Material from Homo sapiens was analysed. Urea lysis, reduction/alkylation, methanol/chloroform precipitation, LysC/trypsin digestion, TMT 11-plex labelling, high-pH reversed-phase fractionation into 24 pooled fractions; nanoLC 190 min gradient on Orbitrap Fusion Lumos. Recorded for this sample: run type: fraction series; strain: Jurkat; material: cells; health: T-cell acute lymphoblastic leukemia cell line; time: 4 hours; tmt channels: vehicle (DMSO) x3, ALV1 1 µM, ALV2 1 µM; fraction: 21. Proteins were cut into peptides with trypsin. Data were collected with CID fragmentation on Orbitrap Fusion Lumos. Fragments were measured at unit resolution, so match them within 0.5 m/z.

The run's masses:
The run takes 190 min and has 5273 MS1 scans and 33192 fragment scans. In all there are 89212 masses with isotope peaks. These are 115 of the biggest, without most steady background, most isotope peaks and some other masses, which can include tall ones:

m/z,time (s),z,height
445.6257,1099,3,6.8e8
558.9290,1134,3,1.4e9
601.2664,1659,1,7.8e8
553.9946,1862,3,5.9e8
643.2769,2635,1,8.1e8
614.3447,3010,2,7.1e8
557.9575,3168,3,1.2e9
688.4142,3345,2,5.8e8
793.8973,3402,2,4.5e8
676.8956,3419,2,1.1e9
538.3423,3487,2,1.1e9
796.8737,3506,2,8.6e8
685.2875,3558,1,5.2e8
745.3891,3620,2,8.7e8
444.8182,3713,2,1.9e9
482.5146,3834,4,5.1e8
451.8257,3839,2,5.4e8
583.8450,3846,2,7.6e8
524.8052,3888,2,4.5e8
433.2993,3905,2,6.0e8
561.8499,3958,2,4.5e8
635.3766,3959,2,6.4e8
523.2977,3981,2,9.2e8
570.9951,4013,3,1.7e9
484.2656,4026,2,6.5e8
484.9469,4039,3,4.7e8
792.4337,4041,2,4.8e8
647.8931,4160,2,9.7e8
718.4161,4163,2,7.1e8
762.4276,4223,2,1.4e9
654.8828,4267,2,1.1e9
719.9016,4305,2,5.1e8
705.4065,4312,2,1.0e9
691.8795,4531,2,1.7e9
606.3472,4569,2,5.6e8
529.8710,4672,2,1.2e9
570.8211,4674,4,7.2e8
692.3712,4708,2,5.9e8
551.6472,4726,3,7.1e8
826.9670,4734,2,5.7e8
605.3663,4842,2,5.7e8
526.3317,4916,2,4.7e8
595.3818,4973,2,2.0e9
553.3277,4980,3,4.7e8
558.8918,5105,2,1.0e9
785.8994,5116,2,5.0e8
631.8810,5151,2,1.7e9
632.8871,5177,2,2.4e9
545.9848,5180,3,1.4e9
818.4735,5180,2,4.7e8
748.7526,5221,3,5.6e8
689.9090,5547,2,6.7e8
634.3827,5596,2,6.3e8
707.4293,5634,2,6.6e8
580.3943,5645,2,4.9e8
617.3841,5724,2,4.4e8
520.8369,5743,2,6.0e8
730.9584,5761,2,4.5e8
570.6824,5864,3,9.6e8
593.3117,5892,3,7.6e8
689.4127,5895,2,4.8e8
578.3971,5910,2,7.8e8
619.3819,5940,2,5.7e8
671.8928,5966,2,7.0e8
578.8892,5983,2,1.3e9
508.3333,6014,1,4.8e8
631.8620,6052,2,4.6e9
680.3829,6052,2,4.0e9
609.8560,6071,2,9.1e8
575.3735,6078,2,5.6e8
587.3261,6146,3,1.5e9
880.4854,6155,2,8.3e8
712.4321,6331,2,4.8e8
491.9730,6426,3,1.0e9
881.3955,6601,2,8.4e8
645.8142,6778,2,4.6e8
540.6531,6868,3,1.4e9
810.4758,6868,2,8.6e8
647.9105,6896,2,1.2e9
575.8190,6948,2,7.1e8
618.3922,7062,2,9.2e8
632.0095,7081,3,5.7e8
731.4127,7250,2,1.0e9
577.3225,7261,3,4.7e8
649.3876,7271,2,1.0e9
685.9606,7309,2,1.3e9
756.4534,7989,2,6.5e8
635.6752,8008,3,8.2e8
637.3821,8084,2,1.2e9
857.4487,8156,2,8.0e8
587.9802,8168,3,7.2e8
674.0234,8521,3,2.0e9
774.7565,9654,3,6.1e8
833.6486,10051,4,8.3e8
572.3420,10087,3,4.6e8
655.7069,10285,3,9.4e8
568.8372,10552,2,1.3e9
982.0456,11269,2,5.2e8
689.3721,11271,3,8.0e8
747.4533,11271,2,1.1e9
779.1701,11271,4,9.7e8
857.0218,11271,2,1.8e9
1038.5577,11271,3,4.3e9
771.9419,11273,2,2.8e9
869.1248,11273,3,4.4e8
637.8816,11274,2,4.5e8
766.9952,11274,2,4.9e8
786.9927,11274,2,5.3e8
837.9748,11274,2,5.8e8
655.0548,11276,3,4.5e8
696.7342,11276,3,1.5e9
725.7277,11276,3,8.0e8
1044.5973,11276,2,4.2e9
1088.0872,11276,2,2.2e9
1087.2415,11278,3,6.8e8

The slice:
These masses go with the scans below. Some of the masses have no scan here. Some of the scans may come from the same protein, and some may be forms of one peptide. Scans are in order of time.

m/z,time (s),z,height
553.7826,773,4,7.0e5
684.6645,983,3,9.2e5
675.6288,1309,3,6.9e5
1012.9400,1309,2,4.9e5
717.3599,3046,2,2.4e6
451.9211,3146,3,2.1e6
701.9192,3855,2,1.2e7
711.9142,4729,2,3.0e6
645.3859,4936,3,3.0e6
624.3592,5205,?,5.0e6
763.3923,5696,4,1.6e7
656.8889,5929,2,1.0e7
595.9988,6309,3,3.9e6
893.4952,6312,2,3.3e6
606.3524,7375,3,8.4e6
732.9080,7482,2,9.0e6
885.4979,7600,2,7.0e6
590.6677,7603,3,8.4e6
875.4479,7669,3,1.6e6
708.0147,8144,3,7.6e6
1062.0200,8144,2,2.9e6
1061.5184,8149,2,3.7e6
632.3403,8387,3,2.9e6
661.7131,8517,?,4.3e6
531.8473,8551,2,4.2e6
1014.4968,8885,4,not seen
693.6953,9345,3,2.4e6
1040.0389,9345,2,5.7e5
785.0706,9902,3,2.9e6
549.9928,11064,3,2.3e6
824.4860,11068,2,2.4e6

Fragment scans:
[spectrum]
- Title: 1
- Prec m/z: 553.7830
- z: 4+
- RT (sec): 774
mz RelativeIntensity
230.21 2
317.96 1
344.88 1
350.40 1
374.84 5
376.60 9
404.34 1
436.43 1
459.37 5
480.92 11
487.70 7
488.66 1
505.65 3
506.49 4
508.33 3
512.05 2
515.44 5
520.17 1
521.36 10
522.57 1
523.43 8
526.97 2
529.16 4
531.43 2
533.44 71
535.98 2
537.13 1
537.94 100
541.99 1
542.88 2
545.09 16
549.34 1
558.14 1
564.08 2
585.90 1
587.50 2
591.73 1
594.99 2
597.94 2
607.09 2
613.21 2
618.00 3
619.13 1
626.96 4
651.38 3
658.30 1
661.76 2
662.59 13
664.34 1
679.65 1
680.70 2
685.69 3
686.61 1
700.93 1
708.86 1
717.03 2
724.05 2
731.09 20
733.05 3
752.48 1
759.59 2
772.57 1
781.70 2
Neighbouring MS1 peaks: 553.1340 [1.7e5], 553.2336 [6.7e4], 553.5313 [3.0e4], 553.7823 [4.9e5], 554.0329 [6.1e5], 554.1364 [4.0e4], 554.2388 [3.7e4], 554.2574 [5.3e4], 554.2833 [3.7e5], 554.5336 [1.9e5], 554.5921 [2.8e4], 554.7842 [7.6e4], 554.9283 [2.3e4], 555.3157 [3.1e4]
Candidates:
* [TMT6plex]-SSTSRPDAYEHTQM[Oxidation]K[TMT6plex] | near certain, 99%
From: B-cell receptor-associated protein 29 (BCAP29, Q9UHQ4)
Peak identities:
374.84  b5^2+
376.60  y1
480.92  b7^2+
506.49  y2-17
523.43  y2
662.59  b10^2+
731.09  b11^2+
733.05  y10^2+
781.70  b12^2+

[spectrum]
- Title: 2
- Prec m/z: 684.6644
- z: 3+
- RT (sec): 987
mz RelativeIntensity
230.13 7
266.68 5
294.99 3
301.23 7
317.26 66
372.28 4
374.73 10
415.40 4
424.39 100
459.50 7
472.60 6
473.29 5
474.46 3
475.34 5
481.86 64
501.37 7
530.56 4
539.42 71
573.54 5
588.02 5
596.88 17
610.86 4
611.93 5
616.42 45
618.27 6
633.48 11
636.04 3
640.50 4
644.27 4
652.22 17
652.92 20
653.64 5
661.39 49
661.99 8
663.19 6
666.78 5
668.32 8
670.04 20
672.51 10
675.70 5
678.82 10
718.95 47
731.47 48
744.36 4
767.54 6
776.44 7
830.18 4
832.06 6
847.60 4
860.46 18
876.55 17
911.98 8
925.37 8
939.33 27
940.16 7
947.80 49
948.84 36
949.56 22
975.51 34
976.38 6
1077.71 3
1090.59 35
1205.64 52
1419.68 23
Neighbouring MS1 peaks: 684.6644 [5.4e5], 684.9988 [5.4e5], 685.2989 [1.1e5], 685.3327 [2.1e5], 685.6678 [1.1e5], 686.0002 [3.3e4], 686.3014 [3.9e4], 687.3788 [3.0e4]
Candidates: unknown

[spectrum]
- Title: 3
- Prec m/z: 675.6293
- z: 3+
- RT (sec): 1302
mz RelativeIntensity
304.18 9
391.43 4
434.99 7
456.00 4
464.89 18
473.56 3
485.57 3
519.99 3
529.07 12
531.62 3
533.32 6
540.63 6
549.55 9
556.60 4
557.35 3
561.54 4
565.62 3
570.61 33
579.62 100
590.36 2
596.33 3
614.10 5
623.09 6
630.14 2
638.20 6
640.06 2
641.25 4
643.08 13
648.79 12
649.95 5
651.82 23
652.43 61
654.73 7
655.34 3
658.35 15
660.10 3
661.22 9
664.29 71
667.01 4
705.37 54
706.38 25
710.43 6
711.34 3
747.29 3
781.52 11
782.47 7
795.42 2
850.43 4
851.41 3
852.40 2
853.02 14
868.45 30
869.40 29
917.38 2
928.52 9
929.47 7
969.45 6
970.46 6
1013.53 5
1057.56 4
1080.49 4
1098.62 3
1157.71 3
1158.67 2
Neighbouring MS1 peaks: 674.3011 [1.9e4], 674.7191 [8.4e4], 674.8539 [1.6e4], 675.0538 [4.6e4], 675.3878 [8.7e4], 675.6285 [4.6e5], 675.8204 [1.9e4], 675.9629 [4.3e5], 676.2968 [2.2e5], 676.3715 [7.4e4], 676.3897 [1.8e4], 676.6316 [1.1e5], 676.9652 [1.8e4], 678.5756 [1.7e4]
Candidates:
* [TMT6plex]-TYTDAM[Oxidation]QTYN[Deamidated]GNDER | very likely, 95%
From: Tetraspanin-7 (TSPAN7, P41732)
Peak identities:
304.18  y2
464.89  b6^2+
529.07  b7^2+
533.32  y4
549.55  y9^2+
570.61  b8-18^2+
579.62  b8^2+
590.36  y5
651.82  b9-18^2+
658.35  y11^2+
661.22  b9^2+
705.37  y6
706.38  y6 isotope
710.43  b4
711.34  b4 isotope
781.52  b5
782.47  b5 isotope
850.43  y7-18
868.45  y7
928.52  b6
929.47  b6 isotope
969.45  y8
1080.49  y9-17
1157.71  b8
1158.67  b8 isotope

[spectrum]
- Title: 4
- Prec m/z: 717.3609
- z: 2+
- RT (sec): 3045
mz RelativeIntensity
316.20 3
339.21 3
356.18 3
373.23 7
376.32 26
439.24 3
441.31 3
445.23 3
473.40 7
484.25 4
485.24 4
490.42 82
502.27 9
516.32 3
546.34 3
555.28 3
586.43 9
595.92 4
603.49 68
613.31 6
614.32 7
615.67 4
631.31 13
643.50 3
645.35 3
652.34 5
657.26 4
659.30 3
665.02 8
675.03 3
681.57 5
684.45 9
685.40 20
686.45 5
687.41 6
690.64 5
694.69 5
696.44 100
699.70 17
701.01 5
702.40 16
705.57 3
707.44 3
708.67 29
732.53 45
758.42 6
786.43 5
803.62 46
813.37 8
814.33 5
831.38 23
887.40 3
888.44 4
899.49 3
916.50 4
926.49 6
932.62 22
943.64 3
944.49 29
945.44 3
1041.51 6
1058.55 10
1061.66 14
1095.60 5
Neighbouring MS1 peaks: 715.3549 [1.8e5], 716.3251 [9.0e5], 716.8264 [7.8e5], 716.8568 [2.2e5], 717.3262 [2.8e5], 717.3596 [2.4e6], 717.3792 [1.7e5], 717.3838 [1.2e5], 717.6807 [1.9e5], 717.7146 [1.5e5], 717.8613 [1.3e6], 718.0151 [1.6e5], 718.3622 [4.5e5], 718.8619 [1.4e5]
Candidates:
* WGEEEAELNK[TMT6plex] | near certain, 99%
From: Cysteine--tRNA ligase, cytoplasmic (CARS1, P49589)
Peak identities:
373.23  b3
376.32  y1
473.40  y2-17
484.25  b4-18
490.42  y2
502.27  b4
586.43  y3-17
595.92  y8^2+
603.49  y3
613.31  b5-18
631.31  b5
684.45  b6-18
702.40  b6
708.67  precursor-18^2+
732.53  y4
803.62  y5
813.37  b7-18
814.33  b7-18 isotope
831.38  b7
916.50  a8
926.49  b8-18
932.62  y6
944.49  b8
945.44  b8 isotope
1041.51  b9-17
1058.55  b9
1061.66  y7

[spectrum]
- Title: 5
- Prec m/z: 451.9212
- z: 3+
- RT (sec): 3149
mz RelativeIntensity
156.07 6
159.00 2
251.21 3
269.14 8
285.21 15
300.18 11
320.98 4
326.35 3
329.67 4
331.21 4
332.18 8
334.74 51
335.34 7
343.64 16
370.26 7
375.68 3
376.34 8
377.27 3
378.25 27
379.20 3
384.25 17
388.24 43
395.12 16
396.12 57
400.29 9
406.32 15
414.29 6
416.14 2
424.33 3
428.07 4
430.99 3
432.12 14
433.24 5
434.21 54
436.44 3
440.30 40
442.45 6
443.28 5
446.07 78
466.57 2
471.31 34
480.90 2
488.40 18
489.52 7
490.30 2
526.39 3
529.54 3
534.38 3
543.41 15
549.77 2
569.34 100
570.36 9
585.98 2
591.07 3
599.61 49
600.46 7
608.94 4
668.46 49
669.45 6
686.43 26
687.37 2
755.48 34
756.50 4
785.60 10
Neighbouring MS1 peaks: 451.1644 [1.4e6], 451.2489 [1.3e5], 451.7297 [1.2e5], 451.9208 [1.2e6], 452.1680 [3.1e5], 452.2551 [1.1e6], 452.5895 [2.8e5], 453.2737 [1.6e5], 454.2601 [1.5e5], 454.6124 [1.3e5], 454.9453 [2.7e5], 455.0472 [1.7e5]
Candidates:
* [TMT6plex]-LGAQSVYHLH | near certain, 99%
From: Adenosine 5'-monophosphoramidase HINT2 (HINT2, Q9BX68)
Peak identities:
156.07  y1
269.14  y2
285.21  y4^2+
334.74  y5^2+
343.64  b5^2+ or b1
378.25  y6^2+
384.25  b6-18^2+
388.24  y3-18
400.29  b2
406.32  y3
442.45  y7^2+
446.07  precursor-18^3+
471.31  b3
543.41  b8^2+
569.34  y4
570.36  y4 isotope
599.61  b4
600.46  b4 isotope
668.46  y5
669.45  y5 isotope
686.43  b5
687.37  b5 isotope
755.48  y6
756.50  y6 isotope
785.60  b6

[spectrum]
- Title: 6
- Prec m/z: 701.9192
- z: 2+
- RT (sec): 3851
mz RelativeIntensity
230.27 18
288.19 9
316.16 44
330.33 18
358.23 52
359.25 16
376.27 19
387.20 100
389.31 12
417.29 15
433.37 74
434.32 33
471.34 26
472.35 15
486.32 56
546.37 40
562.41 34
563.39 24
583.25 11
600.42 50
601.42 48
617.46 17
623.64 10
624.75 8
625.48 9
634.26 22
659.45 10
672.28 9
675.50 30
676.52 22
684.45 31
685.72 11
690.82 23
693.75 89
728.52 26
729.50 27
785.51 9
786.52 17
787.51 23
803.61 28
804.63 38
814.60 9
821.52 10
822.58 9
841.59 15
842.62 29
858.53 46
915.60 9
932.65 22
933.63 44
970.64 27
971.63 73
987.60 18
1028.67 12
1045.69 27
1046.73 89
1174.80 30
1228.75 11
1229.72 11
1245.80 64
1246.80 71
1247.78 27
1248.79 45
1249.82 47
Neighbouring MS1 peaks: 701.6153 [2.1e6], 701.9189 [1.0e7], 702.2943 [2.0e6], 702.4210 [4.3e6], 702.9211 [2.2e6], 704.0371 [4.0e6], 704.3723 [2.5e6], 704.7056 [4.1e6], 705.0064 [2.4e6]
Candidates:
* [TMT6plex]-QLEQLEGK[TMT6plex] | near certain, 99%
From: Rootletin (CROCC, Q5TZA2) (or a close relative)
Peak identities:
330.33  a1
358.23  b1
359.25  b1 isotope
376.27  y1
433.37  y2
471.34  b2
562.41  y3
600.42  b3
675.50  y4
728.52  b4
785.51  y5-18
786.52  y5-17
803.61  y5
841.59  b5
915.60  y6-17
932.65  y6
970.64  b6
1028.67  y7-17
1045.69  y7

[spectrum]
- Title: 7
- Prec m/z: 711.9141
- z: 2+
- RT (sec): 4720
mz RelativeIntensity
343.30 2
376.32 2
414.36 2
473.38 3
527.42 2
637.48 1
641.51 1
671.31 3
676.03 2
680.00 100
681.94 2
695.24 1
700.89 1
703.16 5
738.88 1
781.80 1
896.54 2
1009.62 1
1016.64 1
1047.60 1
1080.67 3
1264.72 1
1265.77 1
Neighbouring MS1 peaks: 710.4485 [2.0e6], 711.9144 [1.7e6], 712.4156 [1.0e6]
Candidates:
* [TMT6plex]-IALNC[Carbamidomethyl]M[Oxidation]VK[TMT6plex] | very likely, 90%
From: Integrator complex subunit 7 (INTS7, Q9NVH2)
Peak identities:
343.30  b1
376.32  y1
414.36  b2
527.42  b3
641.51  b4
703.16  precursor-18^2+
1047.60  b7
1080.67  y7

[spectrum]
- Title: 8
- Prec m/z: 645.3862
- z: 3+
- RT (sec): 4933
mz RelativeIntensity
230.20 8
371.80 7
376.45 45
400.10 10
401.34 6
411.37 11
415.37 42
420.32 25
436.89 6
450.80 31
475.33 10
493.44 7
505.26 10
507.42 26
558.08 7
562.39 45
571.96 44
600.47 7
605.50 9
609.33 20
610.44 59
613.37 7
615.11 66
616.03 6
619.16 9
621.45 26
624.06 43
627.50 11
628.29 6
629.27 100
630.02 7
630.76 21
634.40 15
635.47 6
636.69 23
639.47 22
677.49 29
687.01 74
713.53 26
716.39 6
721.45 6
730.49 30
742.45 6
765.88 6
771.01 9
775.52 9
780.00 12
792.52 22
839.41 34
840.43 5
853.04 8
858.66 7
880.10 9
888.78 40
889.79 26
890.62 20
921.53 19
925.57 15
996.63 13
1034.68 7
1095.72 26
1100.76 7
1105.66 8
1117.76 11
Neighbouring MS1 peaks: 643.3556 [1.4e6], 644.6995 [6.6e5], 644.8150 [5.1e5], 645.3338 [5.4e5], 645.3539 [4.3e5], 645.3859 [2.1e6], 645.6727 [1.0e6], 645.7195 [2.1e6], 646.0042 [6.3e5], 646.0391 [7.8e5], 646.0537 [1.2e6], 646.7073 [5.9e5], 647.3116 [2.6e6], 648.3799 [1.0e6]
Candidates:
* [TMT6plex]-K[TMT6plex]LEAIEDDSVK[TMT6plex] | near certain, 99%
From: Ubiquitin carboxyl-terminal hydrolase 14 (USP14, P54578)
Peak identities:
376.45  y1
415.37  b3^2+
450.80  b4^2+
475.33  y2
507.42  b5^2+
562.39  y3
571.96  b6^2+
629.27  b7^2+
639.47  precursor-18^3+
677.49  y4
687.01  b8^2+
721.45  b9-18^2+
730.49  b9^2+
771.01  b10-18^2+
780.00  b10^2+
792.52  y5
921.53  y6
1034.68  y7
1105.66  y8

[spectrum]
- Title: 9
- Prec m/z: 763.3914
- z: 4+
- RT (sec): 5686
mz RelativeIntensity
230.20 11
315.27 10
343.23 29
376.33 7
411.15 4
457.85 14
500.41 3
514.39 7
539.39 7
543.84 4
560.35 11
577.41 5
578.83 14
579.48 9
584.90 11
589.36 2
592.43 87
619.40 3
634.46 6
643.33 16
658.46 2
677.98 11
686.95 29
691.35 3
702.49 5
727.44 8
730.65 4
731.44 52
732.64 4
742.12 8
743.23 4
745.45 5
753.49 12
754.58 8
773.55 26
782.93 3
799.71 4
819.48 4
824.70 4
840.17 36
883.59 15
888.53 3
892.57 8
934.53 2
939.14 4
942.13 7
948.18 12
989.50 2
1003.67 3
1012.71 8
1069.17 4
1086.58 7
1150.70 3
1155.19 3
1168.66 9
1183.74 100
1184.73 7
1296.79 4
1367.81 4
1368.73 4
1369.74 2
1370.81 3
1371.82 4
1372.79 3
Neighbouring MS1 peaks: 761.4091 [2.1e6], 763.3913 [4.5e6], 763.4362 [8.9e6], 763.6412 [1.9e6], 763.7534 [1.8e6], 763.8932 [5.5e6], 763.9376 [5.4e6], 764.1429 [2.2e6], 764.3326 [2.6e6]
Candidates:
* [TMT6plex]-VLHYGDLEESPQGEVPHDSLQDK[TMT6plex] | near certain, 99%
From: Engulfment and cell motility protein 1 (ELMO1, Q92556)
Peak identities:
376.33  y1
457.85  b6^2+
514.39  b7^2+
560.35  y13^3+
578.83  b8^2+
579.48  b3
584.90  y8^2+
619.40  y3
643.33  b9^2+
677.98  b10-18^2+
686.95  b10^2+
727.44  y11^2+
819.48  y5
840.17  y13^2+
883.59  y14^2+ or b14-18^2+
892.57  b14^2+ or b22^3+
934.53  y6
942.13  b15^2+
948.18  y15^2+
1012.71  y16^2+
1069.17  y17^2+
1150.70  y8-18
1155.19  y19^2+
1168.66  y8

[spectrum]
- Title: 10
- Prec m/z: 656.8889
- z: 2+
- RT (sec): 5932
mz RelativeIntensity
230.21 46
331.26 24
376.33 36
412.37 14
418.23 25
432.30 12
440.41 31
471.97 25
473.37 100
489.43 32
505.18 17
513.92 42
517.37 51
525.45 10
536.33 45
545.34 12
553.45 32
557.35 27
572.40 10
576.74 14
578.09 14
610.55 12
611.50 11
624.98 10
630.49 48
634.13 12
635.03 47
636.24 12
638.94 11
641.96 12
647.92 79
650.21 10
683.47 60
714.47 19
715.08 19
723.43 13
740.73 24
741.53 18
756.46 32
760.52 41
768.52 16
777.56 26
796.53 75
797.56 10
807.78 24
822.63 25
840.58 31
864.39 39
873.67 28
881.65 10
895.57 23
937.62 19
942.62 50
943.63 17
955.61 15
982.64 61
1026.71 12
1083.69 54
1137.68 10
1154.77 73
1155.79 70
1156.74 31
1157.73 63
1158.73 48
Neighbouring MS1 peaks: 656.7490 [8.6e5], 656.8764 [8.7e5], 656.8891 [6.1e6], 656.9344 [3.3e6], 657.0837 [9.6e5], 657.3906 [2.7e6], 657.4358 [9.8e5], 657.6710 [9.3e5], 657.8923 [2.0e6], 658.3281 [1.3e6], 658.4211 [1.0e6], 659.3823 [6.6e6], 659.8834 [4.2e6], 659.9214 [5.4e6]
Candidates:
* [TMT6plex]-TSVLFC[Carbamidomethyl]K[TMT6plex] | near certain, 99%
From: Isoform 2 of Bromodomain-containing protein 1 (BRD1, O95696-2)
Peak identities:
331.26  b1
376.33  y1
418.23  b2
489.43  a3
517.37  b3
536.33  y2
630.49  b4
647.92  precursor-18^2+
683.47  y3
777.56  b5
796.53  y4
797.56  y4 isotope
895.57  y5
937.62  b6
982.64  y6

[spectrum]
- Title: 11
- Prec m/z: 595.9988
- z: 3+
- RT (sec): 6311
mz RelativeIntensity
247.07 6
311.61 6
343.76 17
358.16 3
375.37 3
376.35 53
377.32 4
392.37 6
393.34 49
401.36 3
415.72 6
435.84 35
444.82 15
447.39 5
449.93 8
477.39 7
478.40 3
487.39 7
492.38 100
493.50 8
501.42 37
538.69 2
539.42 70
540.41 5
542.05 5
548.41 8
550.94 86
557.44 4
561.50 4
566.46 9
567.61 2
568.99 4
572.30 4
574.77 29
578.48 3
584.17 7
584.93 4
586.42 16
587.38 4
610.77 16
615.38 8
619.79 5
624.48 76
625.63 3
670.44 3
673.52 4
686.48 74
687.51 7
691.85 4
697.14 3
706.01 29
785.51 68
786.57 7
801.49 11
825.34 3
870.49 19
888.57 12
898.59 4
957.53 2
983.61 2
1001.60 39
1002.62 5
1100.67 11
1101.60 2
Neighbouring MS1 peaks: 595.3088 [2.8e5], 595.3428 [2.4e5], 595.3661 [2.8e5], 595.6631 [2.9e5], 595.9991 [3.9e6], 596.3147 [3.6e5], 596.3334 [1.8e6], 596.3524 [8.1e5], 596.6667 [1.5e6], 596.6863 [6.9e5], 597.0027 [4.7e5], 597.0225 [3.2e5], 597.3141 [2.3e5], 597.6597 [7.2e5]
Candidates:
* [TMT6plex]-DQLSQSIVM[Oxidation]YK[TMT6plex] | near certain, 99%
From: Structural maintenance of chromosomes flexible hinge domain-containing protein 1 (SMCHD1, A6NHR9)
Peak identities:
343.76  y3^2+
376.35  y1
377.32  y1 isotope
393.34  y4^2+
401.36  b5^2+
435.84  b6-18^2+
444.82  b6^2+
449.93  y5^2+
492.38  b7-18^2+
501.42  b7^2+
539.42  y2
540.41  y2 isotope
550.94  b8^2+
557.44  y7^2+
586.42  b3
587.38  b3 isotope
615.38  b9-18^2+
624.48  b9^2+
673.52  b4
686.48  y3
687.51  y3 isotope
706.01  b10^2+
785.51  y4
786.57  y4 isotope
801.49  b5
870.49  b6-18
888.57  b6
898.59  y5
983.61  b7-18
1001.60  b7
1002.62  b7 isotope
1100.67  b8
1101.60  b8 isotope

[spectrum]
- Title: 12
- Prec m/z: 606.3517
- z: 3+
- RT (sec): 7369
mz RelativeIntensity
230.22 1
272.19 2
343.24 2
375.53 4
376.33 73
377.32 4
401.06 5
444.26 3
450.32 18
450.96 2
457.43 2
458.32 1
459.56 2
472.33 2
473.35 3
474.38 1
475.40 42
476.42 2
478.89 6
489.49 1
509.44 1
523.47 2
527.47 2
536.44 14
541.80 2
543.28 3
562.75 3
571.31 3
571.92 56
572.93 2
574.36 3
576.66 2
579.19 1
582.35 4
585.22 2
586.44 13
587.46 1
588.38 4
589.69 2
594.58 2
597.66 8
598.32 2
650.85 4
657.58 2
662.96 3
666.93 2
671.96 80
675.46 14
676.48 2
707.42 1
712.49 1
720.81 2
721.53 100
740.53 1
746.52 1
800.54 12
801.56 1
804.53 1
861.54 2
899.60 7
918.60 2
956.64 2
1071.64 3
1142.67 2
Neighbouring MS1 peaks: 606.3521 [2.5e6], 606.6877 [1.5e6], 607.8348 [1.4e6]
Candidates:
* [TMT6plex]-LSAAVEVGDAAEVK[TMT6plex] | near certain, 99%
From: DNA polymerase epsilon catalytic subunit A (POLE, Q07864)
Peak identities:
376.33  y1
377.32  y1 isotope
450.32  b7^2+
473.35  a3
475.40  y2
476.42  y2 isotope
478.89  b8^2+
527.47  b9-18^2+
536.44  b9^2+
571.92  b10^2+
586.44  y3-18
587.46  y3-18 isotope
662.96  b12-18^2+
671.96  b12^2+
675.46  y4
676.48  y4 isotope
721.53  b13^2+
800.54  b6
801.56  b6 isotope
899.60  b7
918.60  y7
956.64  b8
1071.64  b9
1142.67  b10

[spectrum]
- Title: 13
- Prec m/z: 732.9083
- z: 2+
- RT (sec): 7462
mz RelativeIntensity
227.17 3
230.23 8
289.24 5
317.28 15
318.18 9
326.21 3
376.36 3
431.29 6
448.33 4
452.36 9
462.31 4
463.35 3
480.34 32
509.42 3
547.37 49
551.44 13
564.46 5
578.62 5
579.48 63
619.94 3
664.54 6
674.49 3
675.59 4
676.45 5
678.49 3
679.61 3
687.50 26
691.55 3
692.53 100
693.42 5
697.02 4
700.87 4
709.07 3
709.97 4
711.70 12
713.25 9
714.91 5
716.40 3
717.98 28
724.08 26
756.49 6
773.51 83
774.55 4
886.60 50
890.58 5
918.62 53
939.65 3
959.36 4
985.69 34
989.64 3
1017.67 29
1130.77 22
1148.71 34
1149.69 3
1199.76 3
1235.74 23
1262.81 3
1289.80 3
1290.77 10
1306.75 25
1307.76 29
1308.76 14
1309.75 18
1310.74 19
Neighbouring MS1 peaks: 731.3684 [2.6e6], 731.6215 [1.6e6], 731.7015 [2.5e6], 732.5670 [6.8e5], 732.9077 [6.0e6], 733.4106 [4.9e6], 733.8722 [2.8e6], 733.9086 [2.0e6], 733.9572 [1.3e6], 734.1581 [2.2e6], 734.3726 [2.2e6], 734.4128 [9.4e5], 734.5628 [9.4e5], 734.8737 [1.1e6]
Candidates:
* [TMT6plex]-SYVLPEVIC[Carbamidomethyl]R | near certain, 99%
From: DNA polymerase epsilon catalytic subunit A (POLE, Q07864)
Peak identities:
289.24  a1
317.28  b1
431.29  y3-17
448.33  y3
452.36  a2
462.31  b2-18
480.34  b2
547.37  y4
551.44  a3
579.48  b3
664.54  a4
674.49  b4-18
676.45  y5
692.53  b4
693.42  b4 isotope
724.08  precursor-18^2+
756.49  y6-17
773.51  y6
774.55  y6 isotope
886.60  y7
890.58  a6
918.62  b6
985.69  y8
989.64  a7
1017.67  b7
1130.77  b8
1148.71  y9
1149.69  y9 isotope
1262.81  a9
1290.77  b9

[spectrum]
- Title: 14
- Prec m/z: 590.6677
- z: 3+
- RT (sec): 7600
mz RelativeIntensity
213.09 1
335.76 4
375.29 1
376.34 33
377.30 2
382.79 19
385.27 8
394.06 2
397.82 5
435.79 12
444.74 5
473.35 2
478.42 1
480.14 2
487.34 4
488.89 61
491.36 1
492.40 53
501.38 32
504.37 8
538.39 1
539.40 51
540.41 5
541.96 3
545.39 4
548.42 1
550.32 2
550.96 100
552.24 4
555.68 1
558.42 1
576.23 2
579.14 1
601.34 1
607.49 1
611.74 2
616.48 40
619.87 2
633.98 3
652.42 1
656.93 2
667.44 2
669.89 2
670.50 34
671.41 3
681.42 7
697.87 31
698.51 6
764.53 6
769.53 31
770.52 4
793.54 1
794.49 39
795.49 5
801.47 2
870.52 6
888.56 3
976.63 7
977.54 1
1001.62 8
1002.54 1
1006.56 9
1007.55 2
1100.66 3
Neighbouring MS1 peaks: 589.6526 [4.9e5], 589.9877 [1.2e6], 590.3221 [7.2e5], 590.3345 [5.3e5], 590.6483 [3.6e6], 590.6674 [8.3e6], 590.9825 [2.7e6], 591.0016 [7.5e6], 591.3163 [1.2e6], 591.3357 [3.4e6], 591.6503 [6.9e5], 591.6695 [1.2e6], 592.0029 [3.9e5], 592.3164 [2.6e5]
Against scan 11, the neutral mass is about 15.99 Da lighter. Shared peaks include that scan's b6, b6^2+, b7, b7^2+, b8, b8^2+, y1 and y2. Moved by the same mass, divided by the ion's charge: that scan's b9^2+ to 616.48, b10^2+ to 697.87, y3 to 670.50, y3^2+ to 335.76, y4 to 769.53.
Candidates:
* [TMT6plex]-DQLSQSIVMYK[TMT6plex] | near certain, 99%
From: Structural maintenance of chromosomes flexible hinge domain-containing protein 1 (SMCHD1, A6NHR9)
Peak identities:
335.76  y3^2+
376.34  y1
377.30  y1 isotope
385.27  y4^2+
435.79  b6-18^2+
444.74  b6^2+
492.40  b7-18^2+
501.38  b7^2+
539.40  y2
541.96  b8-18^2+
550.96  b8^2+
616.48  b9^2+
670.50  y3
671.41  y3 isotope
697.87  b10^2+
769.53  y4
770.52  y4 isotope
801.47  b5
870.52  b6-18
888.56  b6
1001.62  b7
1002.54  b7 isotope
1100.66  b8

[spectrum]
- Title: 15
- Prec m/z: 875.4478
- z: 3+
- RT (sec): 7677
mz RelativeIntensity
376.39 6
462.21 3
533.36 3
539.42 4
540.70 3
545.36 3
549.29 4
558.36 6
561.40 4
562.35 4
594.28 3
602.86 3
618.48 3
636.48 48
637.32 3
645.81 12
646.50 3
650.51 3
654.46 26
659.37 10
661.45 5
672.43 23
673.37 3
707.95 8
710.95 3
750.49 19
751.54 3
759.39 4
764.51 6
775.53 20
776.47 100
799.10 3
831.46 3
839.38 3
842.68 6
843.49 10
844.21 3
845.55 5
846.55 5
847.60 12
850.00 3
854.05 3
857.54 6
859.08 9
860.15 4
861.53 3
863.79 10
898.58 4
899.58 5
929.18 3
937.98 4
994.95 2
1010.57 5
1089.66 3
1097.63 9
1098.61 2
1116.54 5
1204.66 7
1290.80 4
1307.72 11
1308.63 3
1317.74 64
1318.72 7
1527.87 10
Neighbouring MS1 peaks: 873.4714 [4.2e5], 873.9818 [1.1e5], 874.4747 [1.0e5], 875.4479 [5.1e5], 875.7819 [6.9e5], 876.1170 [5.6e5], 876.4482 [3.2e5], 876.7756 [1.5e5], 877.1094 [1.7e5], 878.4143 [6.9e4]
Candidates:
* [TMT6plex]-SQQVSSNEDLPISMENPYK[TMT6plex] | near certain, 99%
From: Small ribosomal subunit protein bS18m (MRPS18C, Q9Y3D5)
Peak identities:
376.39  y1
539.42  y2
602.86  b9^2+
618.48  y3-18
636.48  y3
637.32  y3 isotope
645.81  y9-17^2+ or y9-18^2+
650.51  b10-18^2+
654.46  y9^2+ or b4-18
659.37  b10^2+
672.43  b4
673.37  b4 isotope
707.95  b11^2+
710.95  y10^2+
750.49  y4
751.54  y4 isotope
764.51  b12^2+
799.10  b13-18^2+
861.53  y5-18
937.98  b15^2+
1010.57  y6
1089.66  b8
1097.63  y7
1098.61  y7 isotope
1204.66  b9
1307.72  y9
1308.63  y9 isotope
1317.74  b10
1318.72  b10 isotope
1527.87  b12

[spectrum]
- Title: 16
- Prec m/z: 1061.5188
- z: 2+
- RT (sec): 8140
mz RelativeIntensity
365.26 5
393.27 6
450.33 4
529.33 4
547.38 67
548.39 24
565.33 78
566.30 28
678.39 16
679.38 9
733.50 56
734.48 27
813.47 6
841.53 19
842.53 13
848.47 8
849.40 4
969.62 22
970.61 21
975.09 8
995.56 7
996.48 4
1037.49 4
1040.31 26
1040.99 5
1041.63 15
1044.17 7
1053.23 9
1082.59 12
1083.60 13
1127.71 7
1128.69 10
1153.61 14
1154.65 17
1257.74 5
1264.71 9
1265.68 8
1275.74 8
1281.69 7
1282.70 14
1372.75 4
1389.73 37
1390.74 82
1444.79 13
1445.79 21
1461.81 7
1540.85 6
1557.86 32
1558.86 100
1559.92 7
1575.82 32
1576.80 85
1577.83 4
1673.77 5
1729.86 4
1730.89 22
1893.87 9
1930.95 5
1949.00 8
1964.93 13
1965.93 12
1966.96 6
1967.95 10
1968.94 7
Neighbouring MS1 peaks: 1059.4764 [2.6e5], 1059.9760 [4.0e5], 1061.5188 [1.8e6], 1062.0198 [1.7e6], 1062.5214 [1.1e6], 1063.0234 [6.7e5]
Candidates:
* [TMT6plex]-YGDLYQASFDADSATLR | near certain, 99%
From: Integrator complex subunit 7 (INTS7, Q9NVH2)
Peak identities:
365.26  a1
393.27  b1
450.33  b2
529.33  y5-18
547.38  y5
548.39  y5 isotope
565.33  b3
566.30  b3 isotope
678.39  b4
679.38  b4 isotope
733.50  y7
734.48  y7 isotope
813.47  a5
841.53  b5
842.53  b5 isotope
848.47  y8
849.40  y8 isotope
969.62  b6
995.56  y9
996.48  y9 isotope
1082.59  y10
1127.71  b8
1153.61  y11
1257.74  b9-17
1264.71  y12-17
1265.68  y12-17 isotope
1281.69  y12
1372.75  b10-17
1389.73  b10
1444.79  y13
1540.85  y14-17
1557.86  y14
1558.86  b12-17
1559.92  b12-17 isotope
1575.82  b12
1729.86  y16
1930.95  b16-17

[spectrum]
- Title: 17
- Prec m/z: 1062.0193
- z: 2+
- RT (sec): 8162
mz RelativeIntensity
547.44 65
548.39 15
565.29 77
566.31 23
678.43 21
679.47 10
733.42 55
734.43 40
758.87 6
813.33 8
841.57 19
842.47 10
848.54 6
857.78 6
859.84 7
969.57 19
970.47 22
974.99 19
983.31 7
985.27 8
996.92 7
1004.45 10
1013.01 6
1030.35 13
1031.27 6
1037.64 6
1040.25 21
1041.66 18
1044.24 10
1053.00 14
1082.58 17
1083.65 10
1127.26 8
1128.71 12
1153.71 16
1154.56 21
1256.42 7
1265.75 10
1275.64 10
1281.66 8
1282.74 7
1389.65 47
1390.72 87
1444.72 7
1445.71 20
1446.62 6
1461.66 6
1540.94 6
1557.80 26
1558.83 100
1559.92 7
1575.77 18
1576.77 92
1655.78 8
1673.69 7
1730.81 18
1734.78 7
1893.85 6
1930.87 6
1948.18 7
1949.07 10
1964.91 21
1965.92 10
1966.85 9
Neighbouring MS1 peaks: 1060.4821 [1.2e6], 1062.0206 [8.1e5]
Relative to scan 16, the neutral mass is about 1.00 Da heavier. Recurring here: scan 16's b3, b4, b5, y5, y7, y8, y10 and y11.
Candidates:
* [TMT6plex]-YGDLYQ[Deamidated]ASFDADSATLR | very likely, 90%
From: Integrator complex subunit 7 (INTS7, Q9NVH2)
Peak identities:
547.44  y5
548.39  y5 isotope
565.29  b3
566.31  b3 isotope
678.43  b4
679.47  b4 isotope
733.42  y7
841.57  b5
842.47  b5 isotope
848.54  y8
970.47  b6
1041.66  b7
1053.00  precursor-18^2+
1082.58  y10
1083.65  y10 isotope
1128.71  b8
1153.71  y11
1275.64  b9
1390.72  b10
1444.72  b11-17
1445.71  y13
1446.62  y13 isotope
1461.66  b11
1540.94  y14-18
1558.83  y14
1559.92  y14 isotope
1576.77  b12
1655.78  y15-18
1673.69  y15
1730.81  y16
1734.78  b14
1930.87  b16-18
1949.07  b16

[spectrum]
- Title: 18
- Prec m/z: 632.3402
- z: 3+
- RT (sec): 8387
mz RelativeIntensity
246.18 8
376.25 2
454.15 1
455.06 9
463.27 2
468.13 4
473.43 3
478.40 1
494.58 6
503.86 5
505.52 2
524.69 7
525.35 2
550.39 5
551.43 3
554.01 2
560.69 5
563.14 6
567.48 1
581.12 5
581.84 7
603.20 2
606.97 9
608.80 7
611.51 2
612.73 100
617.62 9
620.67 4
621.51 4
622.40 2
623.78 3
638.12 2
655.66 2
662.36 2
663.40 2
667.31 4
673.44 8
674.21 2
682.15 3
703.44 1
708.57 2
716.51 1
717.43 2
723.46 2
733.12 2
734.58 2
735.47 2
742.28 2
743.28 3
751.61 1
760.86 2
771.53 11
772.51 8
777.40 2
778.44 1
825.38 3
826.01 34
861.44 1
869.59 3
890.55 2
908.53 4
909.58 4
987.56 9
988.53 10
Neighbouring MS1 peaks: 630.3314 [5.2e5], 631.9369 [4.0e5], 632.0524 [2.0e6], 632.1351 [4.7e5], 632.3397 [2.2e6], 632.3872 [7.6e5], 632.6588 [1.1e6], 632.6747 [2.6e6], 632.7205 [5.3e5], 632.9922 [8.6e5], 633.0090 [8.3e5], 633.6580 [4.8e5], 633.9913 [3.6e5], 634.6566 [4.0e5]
Candidates:
* [TMT6plex]-TFPPVHPLDVMADAR | near certain, 99%
From: Nuclear receptor corepressor 2 (NCOR2, Q9Y618)
Peak identities:
246.18  y2
455.06  b6^2+
612.73  y11^2+
617.62  b9^2+
771.53  b5
777.40  y7
778.44  y7 isotope
908.53  b6
987.56  y9

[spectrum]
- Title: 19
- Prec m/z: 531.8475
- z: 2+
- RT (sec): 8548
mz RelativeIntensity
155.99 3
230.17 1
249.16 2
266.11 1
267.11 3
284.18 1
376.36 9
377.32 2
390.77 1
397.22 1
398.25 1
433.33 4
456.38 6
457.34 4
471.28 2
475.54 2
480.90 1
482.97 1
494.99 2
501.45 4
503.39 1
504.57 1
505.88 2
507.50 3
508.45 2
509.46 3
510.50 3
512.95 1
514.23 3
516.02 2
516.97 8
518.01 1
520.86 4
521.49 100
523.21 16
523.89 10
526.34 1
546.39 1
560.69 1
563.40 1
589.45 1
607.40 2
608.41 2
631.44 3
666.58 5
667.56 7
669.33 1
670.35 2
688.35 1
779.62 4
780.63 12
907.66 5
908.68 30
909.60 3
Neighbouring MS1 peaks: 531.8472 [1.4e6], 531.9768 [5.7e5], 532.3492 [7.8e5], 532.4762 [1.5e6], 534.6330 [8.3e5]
Candidates:
* [TMT6plex]-LIPILQH | toss-up, 40%
* [TMT6plex]-IIPILQH | toss-up, 40%
* another sequence or form | long shot, 20%
From: Integrator complex subunit 7 (INTS7, Q9NVH2) (or a close relative), if the peptide is right
Peak identities (first sequence):
155.99  y1
267.11  y2-17
456.38  b2
523.21  precursor-18^2+
607.40  y5
666.58  b4
779.62  b5
907.66  b6

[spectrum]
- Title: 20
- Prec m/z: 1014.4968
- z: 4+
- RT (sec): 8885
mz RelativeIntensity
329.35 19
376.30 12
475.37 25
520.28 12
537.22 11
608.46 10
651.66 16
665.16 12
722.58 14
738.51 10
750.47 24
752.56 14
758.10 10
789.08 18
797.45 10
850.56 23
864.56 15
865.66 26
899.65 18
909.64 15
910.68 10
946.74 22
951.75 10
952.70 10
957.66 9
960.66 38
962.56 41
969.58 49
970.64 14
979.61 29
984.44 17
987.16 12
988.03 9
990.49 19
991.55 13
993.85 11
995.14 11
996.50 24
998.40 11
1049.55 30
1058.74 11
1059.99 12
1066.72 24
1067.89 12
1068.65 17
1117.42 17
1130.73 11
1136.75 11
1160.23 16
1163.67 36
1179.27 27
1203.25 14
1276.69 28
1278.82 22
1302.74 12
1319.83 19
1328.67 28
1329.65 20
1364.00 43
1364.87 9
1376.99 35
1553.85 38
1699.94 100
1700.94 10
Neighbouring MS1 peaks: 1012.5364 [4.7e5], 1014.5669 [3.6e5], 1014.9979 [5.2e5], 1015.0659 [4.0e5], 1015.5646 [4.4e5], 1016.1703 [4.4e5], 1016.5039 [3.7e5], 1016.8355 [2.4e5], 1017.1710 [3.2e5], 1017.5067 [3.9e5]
Candidates:
* [TMT6plex]-FC[Carbamidomethyl]PYC[Carbamidomethyl]GNSLPVEEHVGSQTFVNPHVSSFQGSK[TMT6plex] selected as M+1 | very likely, 85%
* another sequence or form | long shot, 15%
From: Serine/threonine-protein kinase VRK3 (VRK3, Q8IV63)
Peak identities:
376.30  y1
520.28  y3
537.22  b2
797.45  b4
864.56  y6-18
909.64  y23^3+
946.74  y15^2+
960.66  b14^2+
969.58  y7
970.64  y7 isotope
996.50  b6-18 or b24^3+
1068.65  y8
1136.75  y19^2+
1302.74  y10
1319.83  b21^2+
1328.67  b9
1329.65  b9 isotope
1364.00  y23^2+
1376.99  b22^2+

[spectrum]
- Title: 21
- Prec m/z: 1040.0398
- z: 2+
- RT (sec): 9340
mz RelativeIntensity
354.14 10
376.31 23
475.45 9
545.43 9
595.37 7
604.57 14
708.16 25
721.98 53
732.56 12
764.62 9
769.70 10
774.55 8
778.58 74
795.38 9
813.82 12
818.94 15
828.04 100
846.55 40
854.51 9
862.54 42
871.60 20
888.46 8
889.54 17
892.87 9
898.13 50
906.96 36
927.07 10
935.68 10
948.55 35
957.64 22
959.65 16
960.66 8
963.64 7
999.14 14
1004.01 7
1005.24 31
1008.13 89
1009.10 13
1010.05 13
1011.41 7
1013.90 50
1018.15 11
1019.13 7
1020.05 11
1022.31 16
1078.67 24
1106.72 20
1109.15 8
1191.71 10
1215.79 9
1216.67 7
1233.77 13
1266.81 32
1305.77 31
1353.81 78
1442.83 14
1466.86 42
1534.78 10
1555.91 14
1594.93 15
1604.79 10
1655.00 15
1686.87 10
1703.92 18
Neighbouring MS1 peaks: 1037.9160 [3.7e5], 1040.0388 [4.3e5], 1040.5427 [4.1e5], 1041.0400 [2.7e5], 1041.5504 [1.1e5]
Candidates:
* ENQLQLSC[Carbamidomethyl]FINQEVK[TMT6plex] | near certain, 99%
From: Ubiquitin carboxyl-terminal hydrolase 14 (USP14, P54578)
Peak identities:
354.14  b3-18
376.31  y1
475.45  y2
595.37  b5-18
604.57  y3
732.56  y4
795.38  b7-18
846.55  y5
854.51  y12^2+
959.65  y6
960.66  y6 isotope
1106.72  y7
1233.77  b10
1266.81  y8
1353.81  y9
1466.86  y10
1594.93  y11
1604.79  b13
1686.87  b14-17
1703.92  b14

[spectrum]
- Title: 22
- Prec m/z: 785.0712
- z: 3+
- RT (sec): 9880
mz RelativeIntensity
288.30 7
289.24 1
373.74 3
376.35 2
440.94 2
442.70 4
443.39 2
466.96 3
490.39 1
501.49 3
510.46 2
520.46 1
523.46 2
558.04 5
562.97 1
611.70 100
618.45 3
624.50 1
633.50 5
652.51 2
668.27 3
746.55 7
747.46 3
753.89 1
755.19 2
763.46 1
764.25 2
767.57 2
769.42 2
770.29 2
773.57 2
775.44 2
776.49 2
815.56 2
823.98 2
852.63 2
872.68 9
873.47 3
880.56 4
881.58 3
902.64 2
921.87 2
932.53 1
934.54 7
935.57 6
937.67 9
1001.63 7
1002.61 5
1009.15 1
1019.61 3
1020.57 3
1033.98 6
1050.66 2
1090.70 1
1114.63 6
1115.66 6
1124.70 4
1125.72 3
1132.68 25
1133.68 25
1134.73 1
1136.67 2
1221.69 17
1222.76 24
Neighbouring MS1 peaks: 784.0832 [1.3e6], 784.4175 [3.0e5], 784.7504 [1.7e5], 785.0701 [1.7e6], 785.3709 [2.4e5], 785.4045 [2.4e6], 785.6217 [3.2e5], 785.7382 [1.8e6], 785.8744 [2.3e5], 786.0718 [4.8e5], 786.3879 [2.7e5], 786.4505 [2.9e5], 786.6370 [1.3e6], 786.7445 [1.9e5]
Candidates:
* [TMT6plex]-EMQQWSIPPFPVSGHDIR | near certain, 99%
From: CCA tRNA nucleotidyltransferase 1, mitochondrial (TRNT1, Q96Q11)
Peak identities:
288.30  y2
490.39  b2
523.46  y4-17
611.70  y11^2+
618.45  b3
746.55  b4
747.46  b4 isotope
880.56  y8
881.58  y8 isotope
932.53  b5
1001.63  b6-18
1019.61  b6
1114.63  b7-18
1124.70  y10
1125.72  y10 isotope
1132.68  b7
1221.69  y11

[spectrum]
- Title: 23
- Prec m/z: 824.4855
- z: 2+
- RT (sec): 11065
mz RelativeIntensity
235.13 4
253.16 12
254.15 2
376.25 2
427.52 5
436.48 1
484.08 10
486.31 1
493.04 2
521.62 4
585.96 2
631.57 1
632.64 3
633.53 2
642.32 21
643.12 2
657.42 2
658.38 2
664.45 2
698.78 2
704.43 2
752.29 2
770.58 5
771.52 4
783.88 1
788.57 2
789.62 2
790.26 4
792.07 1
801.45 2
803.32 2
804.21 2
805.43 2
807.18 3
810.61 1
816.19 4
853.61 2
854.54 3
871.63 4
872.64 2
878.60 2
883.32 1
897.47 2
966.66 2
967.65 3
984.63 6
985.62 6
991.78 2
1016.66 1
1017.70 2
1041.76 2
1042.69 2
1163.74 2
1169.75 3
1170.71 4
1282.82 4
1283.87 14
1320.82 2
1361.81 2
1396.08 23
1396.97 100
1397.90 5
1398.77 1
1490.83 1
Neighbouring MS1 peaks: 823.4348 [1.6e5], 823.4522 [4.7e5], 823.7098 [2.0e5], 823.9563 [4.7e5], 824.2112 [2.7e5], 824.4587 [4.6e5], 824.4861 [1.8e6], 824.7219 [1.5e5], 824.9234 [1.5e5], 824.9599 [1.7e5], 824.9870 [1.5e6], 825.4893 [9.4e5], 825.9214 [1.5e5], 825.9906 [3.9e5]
Candidates:
* [TMT6plex]-VAQEITIGQLIPH | near certain, 99%
From: Engulfment and cell motility protein 1 (ELMO1, Q92556)
Peak identities:
235.13  y2-18
253.16  y2
770.58  b5
853.61  b6-18
854.54  b6-17
871.63  b6
872.64  b6 isotope
878.60  y8
966.66  b7-18
967.65  b7-17
984.63  b7
1169.75  b9
1282.82  b10
1396.08  b11

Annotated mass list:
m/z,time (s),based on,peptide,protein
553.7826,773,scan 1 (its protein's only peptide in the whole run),[TMT6plex]-SSTSRPDAYEHTQM[Oxidation]K[TMT6plex],BCAP29 (rests on one peptide)
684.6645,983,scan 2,unlabelled,-
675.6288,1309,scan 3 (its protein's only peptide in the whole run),[TMT6plex]-TYTDAM[Oxidation]QTYN[Deamidated]GNDER,TSPAN7 (rests on one peptide)
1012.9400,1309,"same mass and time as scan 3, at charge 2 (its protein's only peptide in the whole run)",[TMT6plex]-TYTDAM[Oxidation]QTYN[Deamidated]GNDER,TSPAN7 (rests on one peptide)
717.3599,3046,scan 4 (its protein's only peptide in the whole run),WGEEEAELNK[TMT6plex],CARS1 (rests on one peptide)
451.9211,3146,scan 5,[TMT6plex]-LGAQSVYHLH,HINT2
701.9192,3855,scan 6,[TMT6plex]-QLEQLEGK[TMT6plex],CROCC (or a close relative)
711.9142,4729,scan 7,[TMT6plex]-IALNC[Carbamidomethyl]M[Oxidation]VK[TMT6plex],INTS7
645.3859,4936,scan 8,[TMT6plex]-K[TMT6plex]LEAIEDDSVK[TMT6plex],USP14
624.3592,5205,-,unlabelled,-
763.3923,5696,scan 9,[TMT6plex]-VLHYGDLEESPQGEVPHDSLQDK[TMT6plex],ELMO1
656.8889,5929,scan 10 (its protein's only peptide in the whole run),[TMT6plex]-TSVLFC[Carbamidomethyl]K[TMT6plex],BRD1 (rests on one peptide)
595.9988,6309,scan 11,[TMT6plex]-DQLSQSIVM[Oxidation]YK[TMT6plex],SMCHD1
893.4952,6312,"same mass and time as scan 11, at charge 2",[TMT6plex]-DQLSQSIVM[Oxidation]YK[TMT6plex],SMCHD1
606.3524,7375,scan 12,[TMT6plex]-LSAAVEVGDAAEVK[TMT6plex],POLE
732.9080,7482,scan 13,[TMT6plex]-SYVLPEVIC[Carbamidomethyl]R,POLE
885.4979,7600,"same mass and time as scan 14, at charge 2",[TMT6plex]-DQLSQSIVMYK[TMT6plex],SMCHD1
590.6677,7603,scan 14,[TMT6plex]-DQLSQSIVMYK[TMT6plex],SMCHD1
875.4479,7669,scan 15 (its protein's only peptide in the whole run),[TMT6plex]-SQQVSSNEDLPISMENPYK[TMT6plex],MRPS18C (rests on one peptide)
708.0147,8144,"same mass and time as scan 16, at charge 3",[TMT6plex]-YGDLYQASFDADSATLR,INTS7
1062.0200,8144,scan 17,[TMT6plex]-YGDLYQ[Deamidated]ASFDADSATLR,INTS7
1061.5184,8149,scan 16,[TMT6plex]-YGDLYQASFDADSATLR,INTS7
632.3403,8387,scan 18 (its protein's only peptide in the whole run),[TMT6plex]-TFPPVHPLDVMADAR,NCOR2 (rests on one peptide)
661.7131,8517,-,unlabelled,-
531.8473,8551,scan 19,[TMT6plex]-LIPILQH (only a guess),"INTS7 (or a close relative), if the peptide is right"
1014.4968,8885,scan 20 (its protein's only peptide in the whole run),[TMT6plex]-FC[Carbamidomethyl]PYC[Carbamidomethyl]GNSLPVEEHVGSQTFVNPHVSSFQGSK[TMT6plex] selected as M+1,VRK3 (rests on one peptide)
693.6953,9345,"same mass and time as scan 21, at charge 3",ENQLQLSC[Carbamidomethyl]FINQEVK[TMT6plex],USP14
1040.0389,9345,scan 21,ENQLQLSC[Carbamidomethyl]FINQEVK[TMT6plex],USP14
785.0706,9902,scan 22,[TMT6plex]-EMQQWSIPPFPVSGHDIR,TRNT1
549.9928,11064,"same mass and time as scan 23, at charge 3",[TMT6plex]-VAQEITIGQLIPH,ELMO1
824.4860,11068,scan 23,[TMT6plex]-VAQEITIGQLIPH,ELMO1

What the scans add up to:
- Scans 7, 16 and 17: 2 peptides of Integrator complex subunit 7 (INTS7, Q9NVH2). These scans cover residues 411-418 and 685-701 of its 962 residues. Scan 19 may belong here too.
- Scans 8 and 21: 2 peptides of Ubiquitin carboxyl-terminal hydrolase 14 (USP14, P54578). These scans cover residues 214-224 and 270-284 of its 494 residues.
- Scans 9 and 23: 2 peptides of Engulfment and cell motility protein 1 (ELMO1, Q92556). These scans cover residues 219-231 and 585-607 of its 727 residues.
- Scans 12 and 13: 2 peptides of DNA polymerase epsilon catalytic subunit A (POLE, Q07864). These scans cover residues 779-792 and 2150-2159 of its 2286 residues.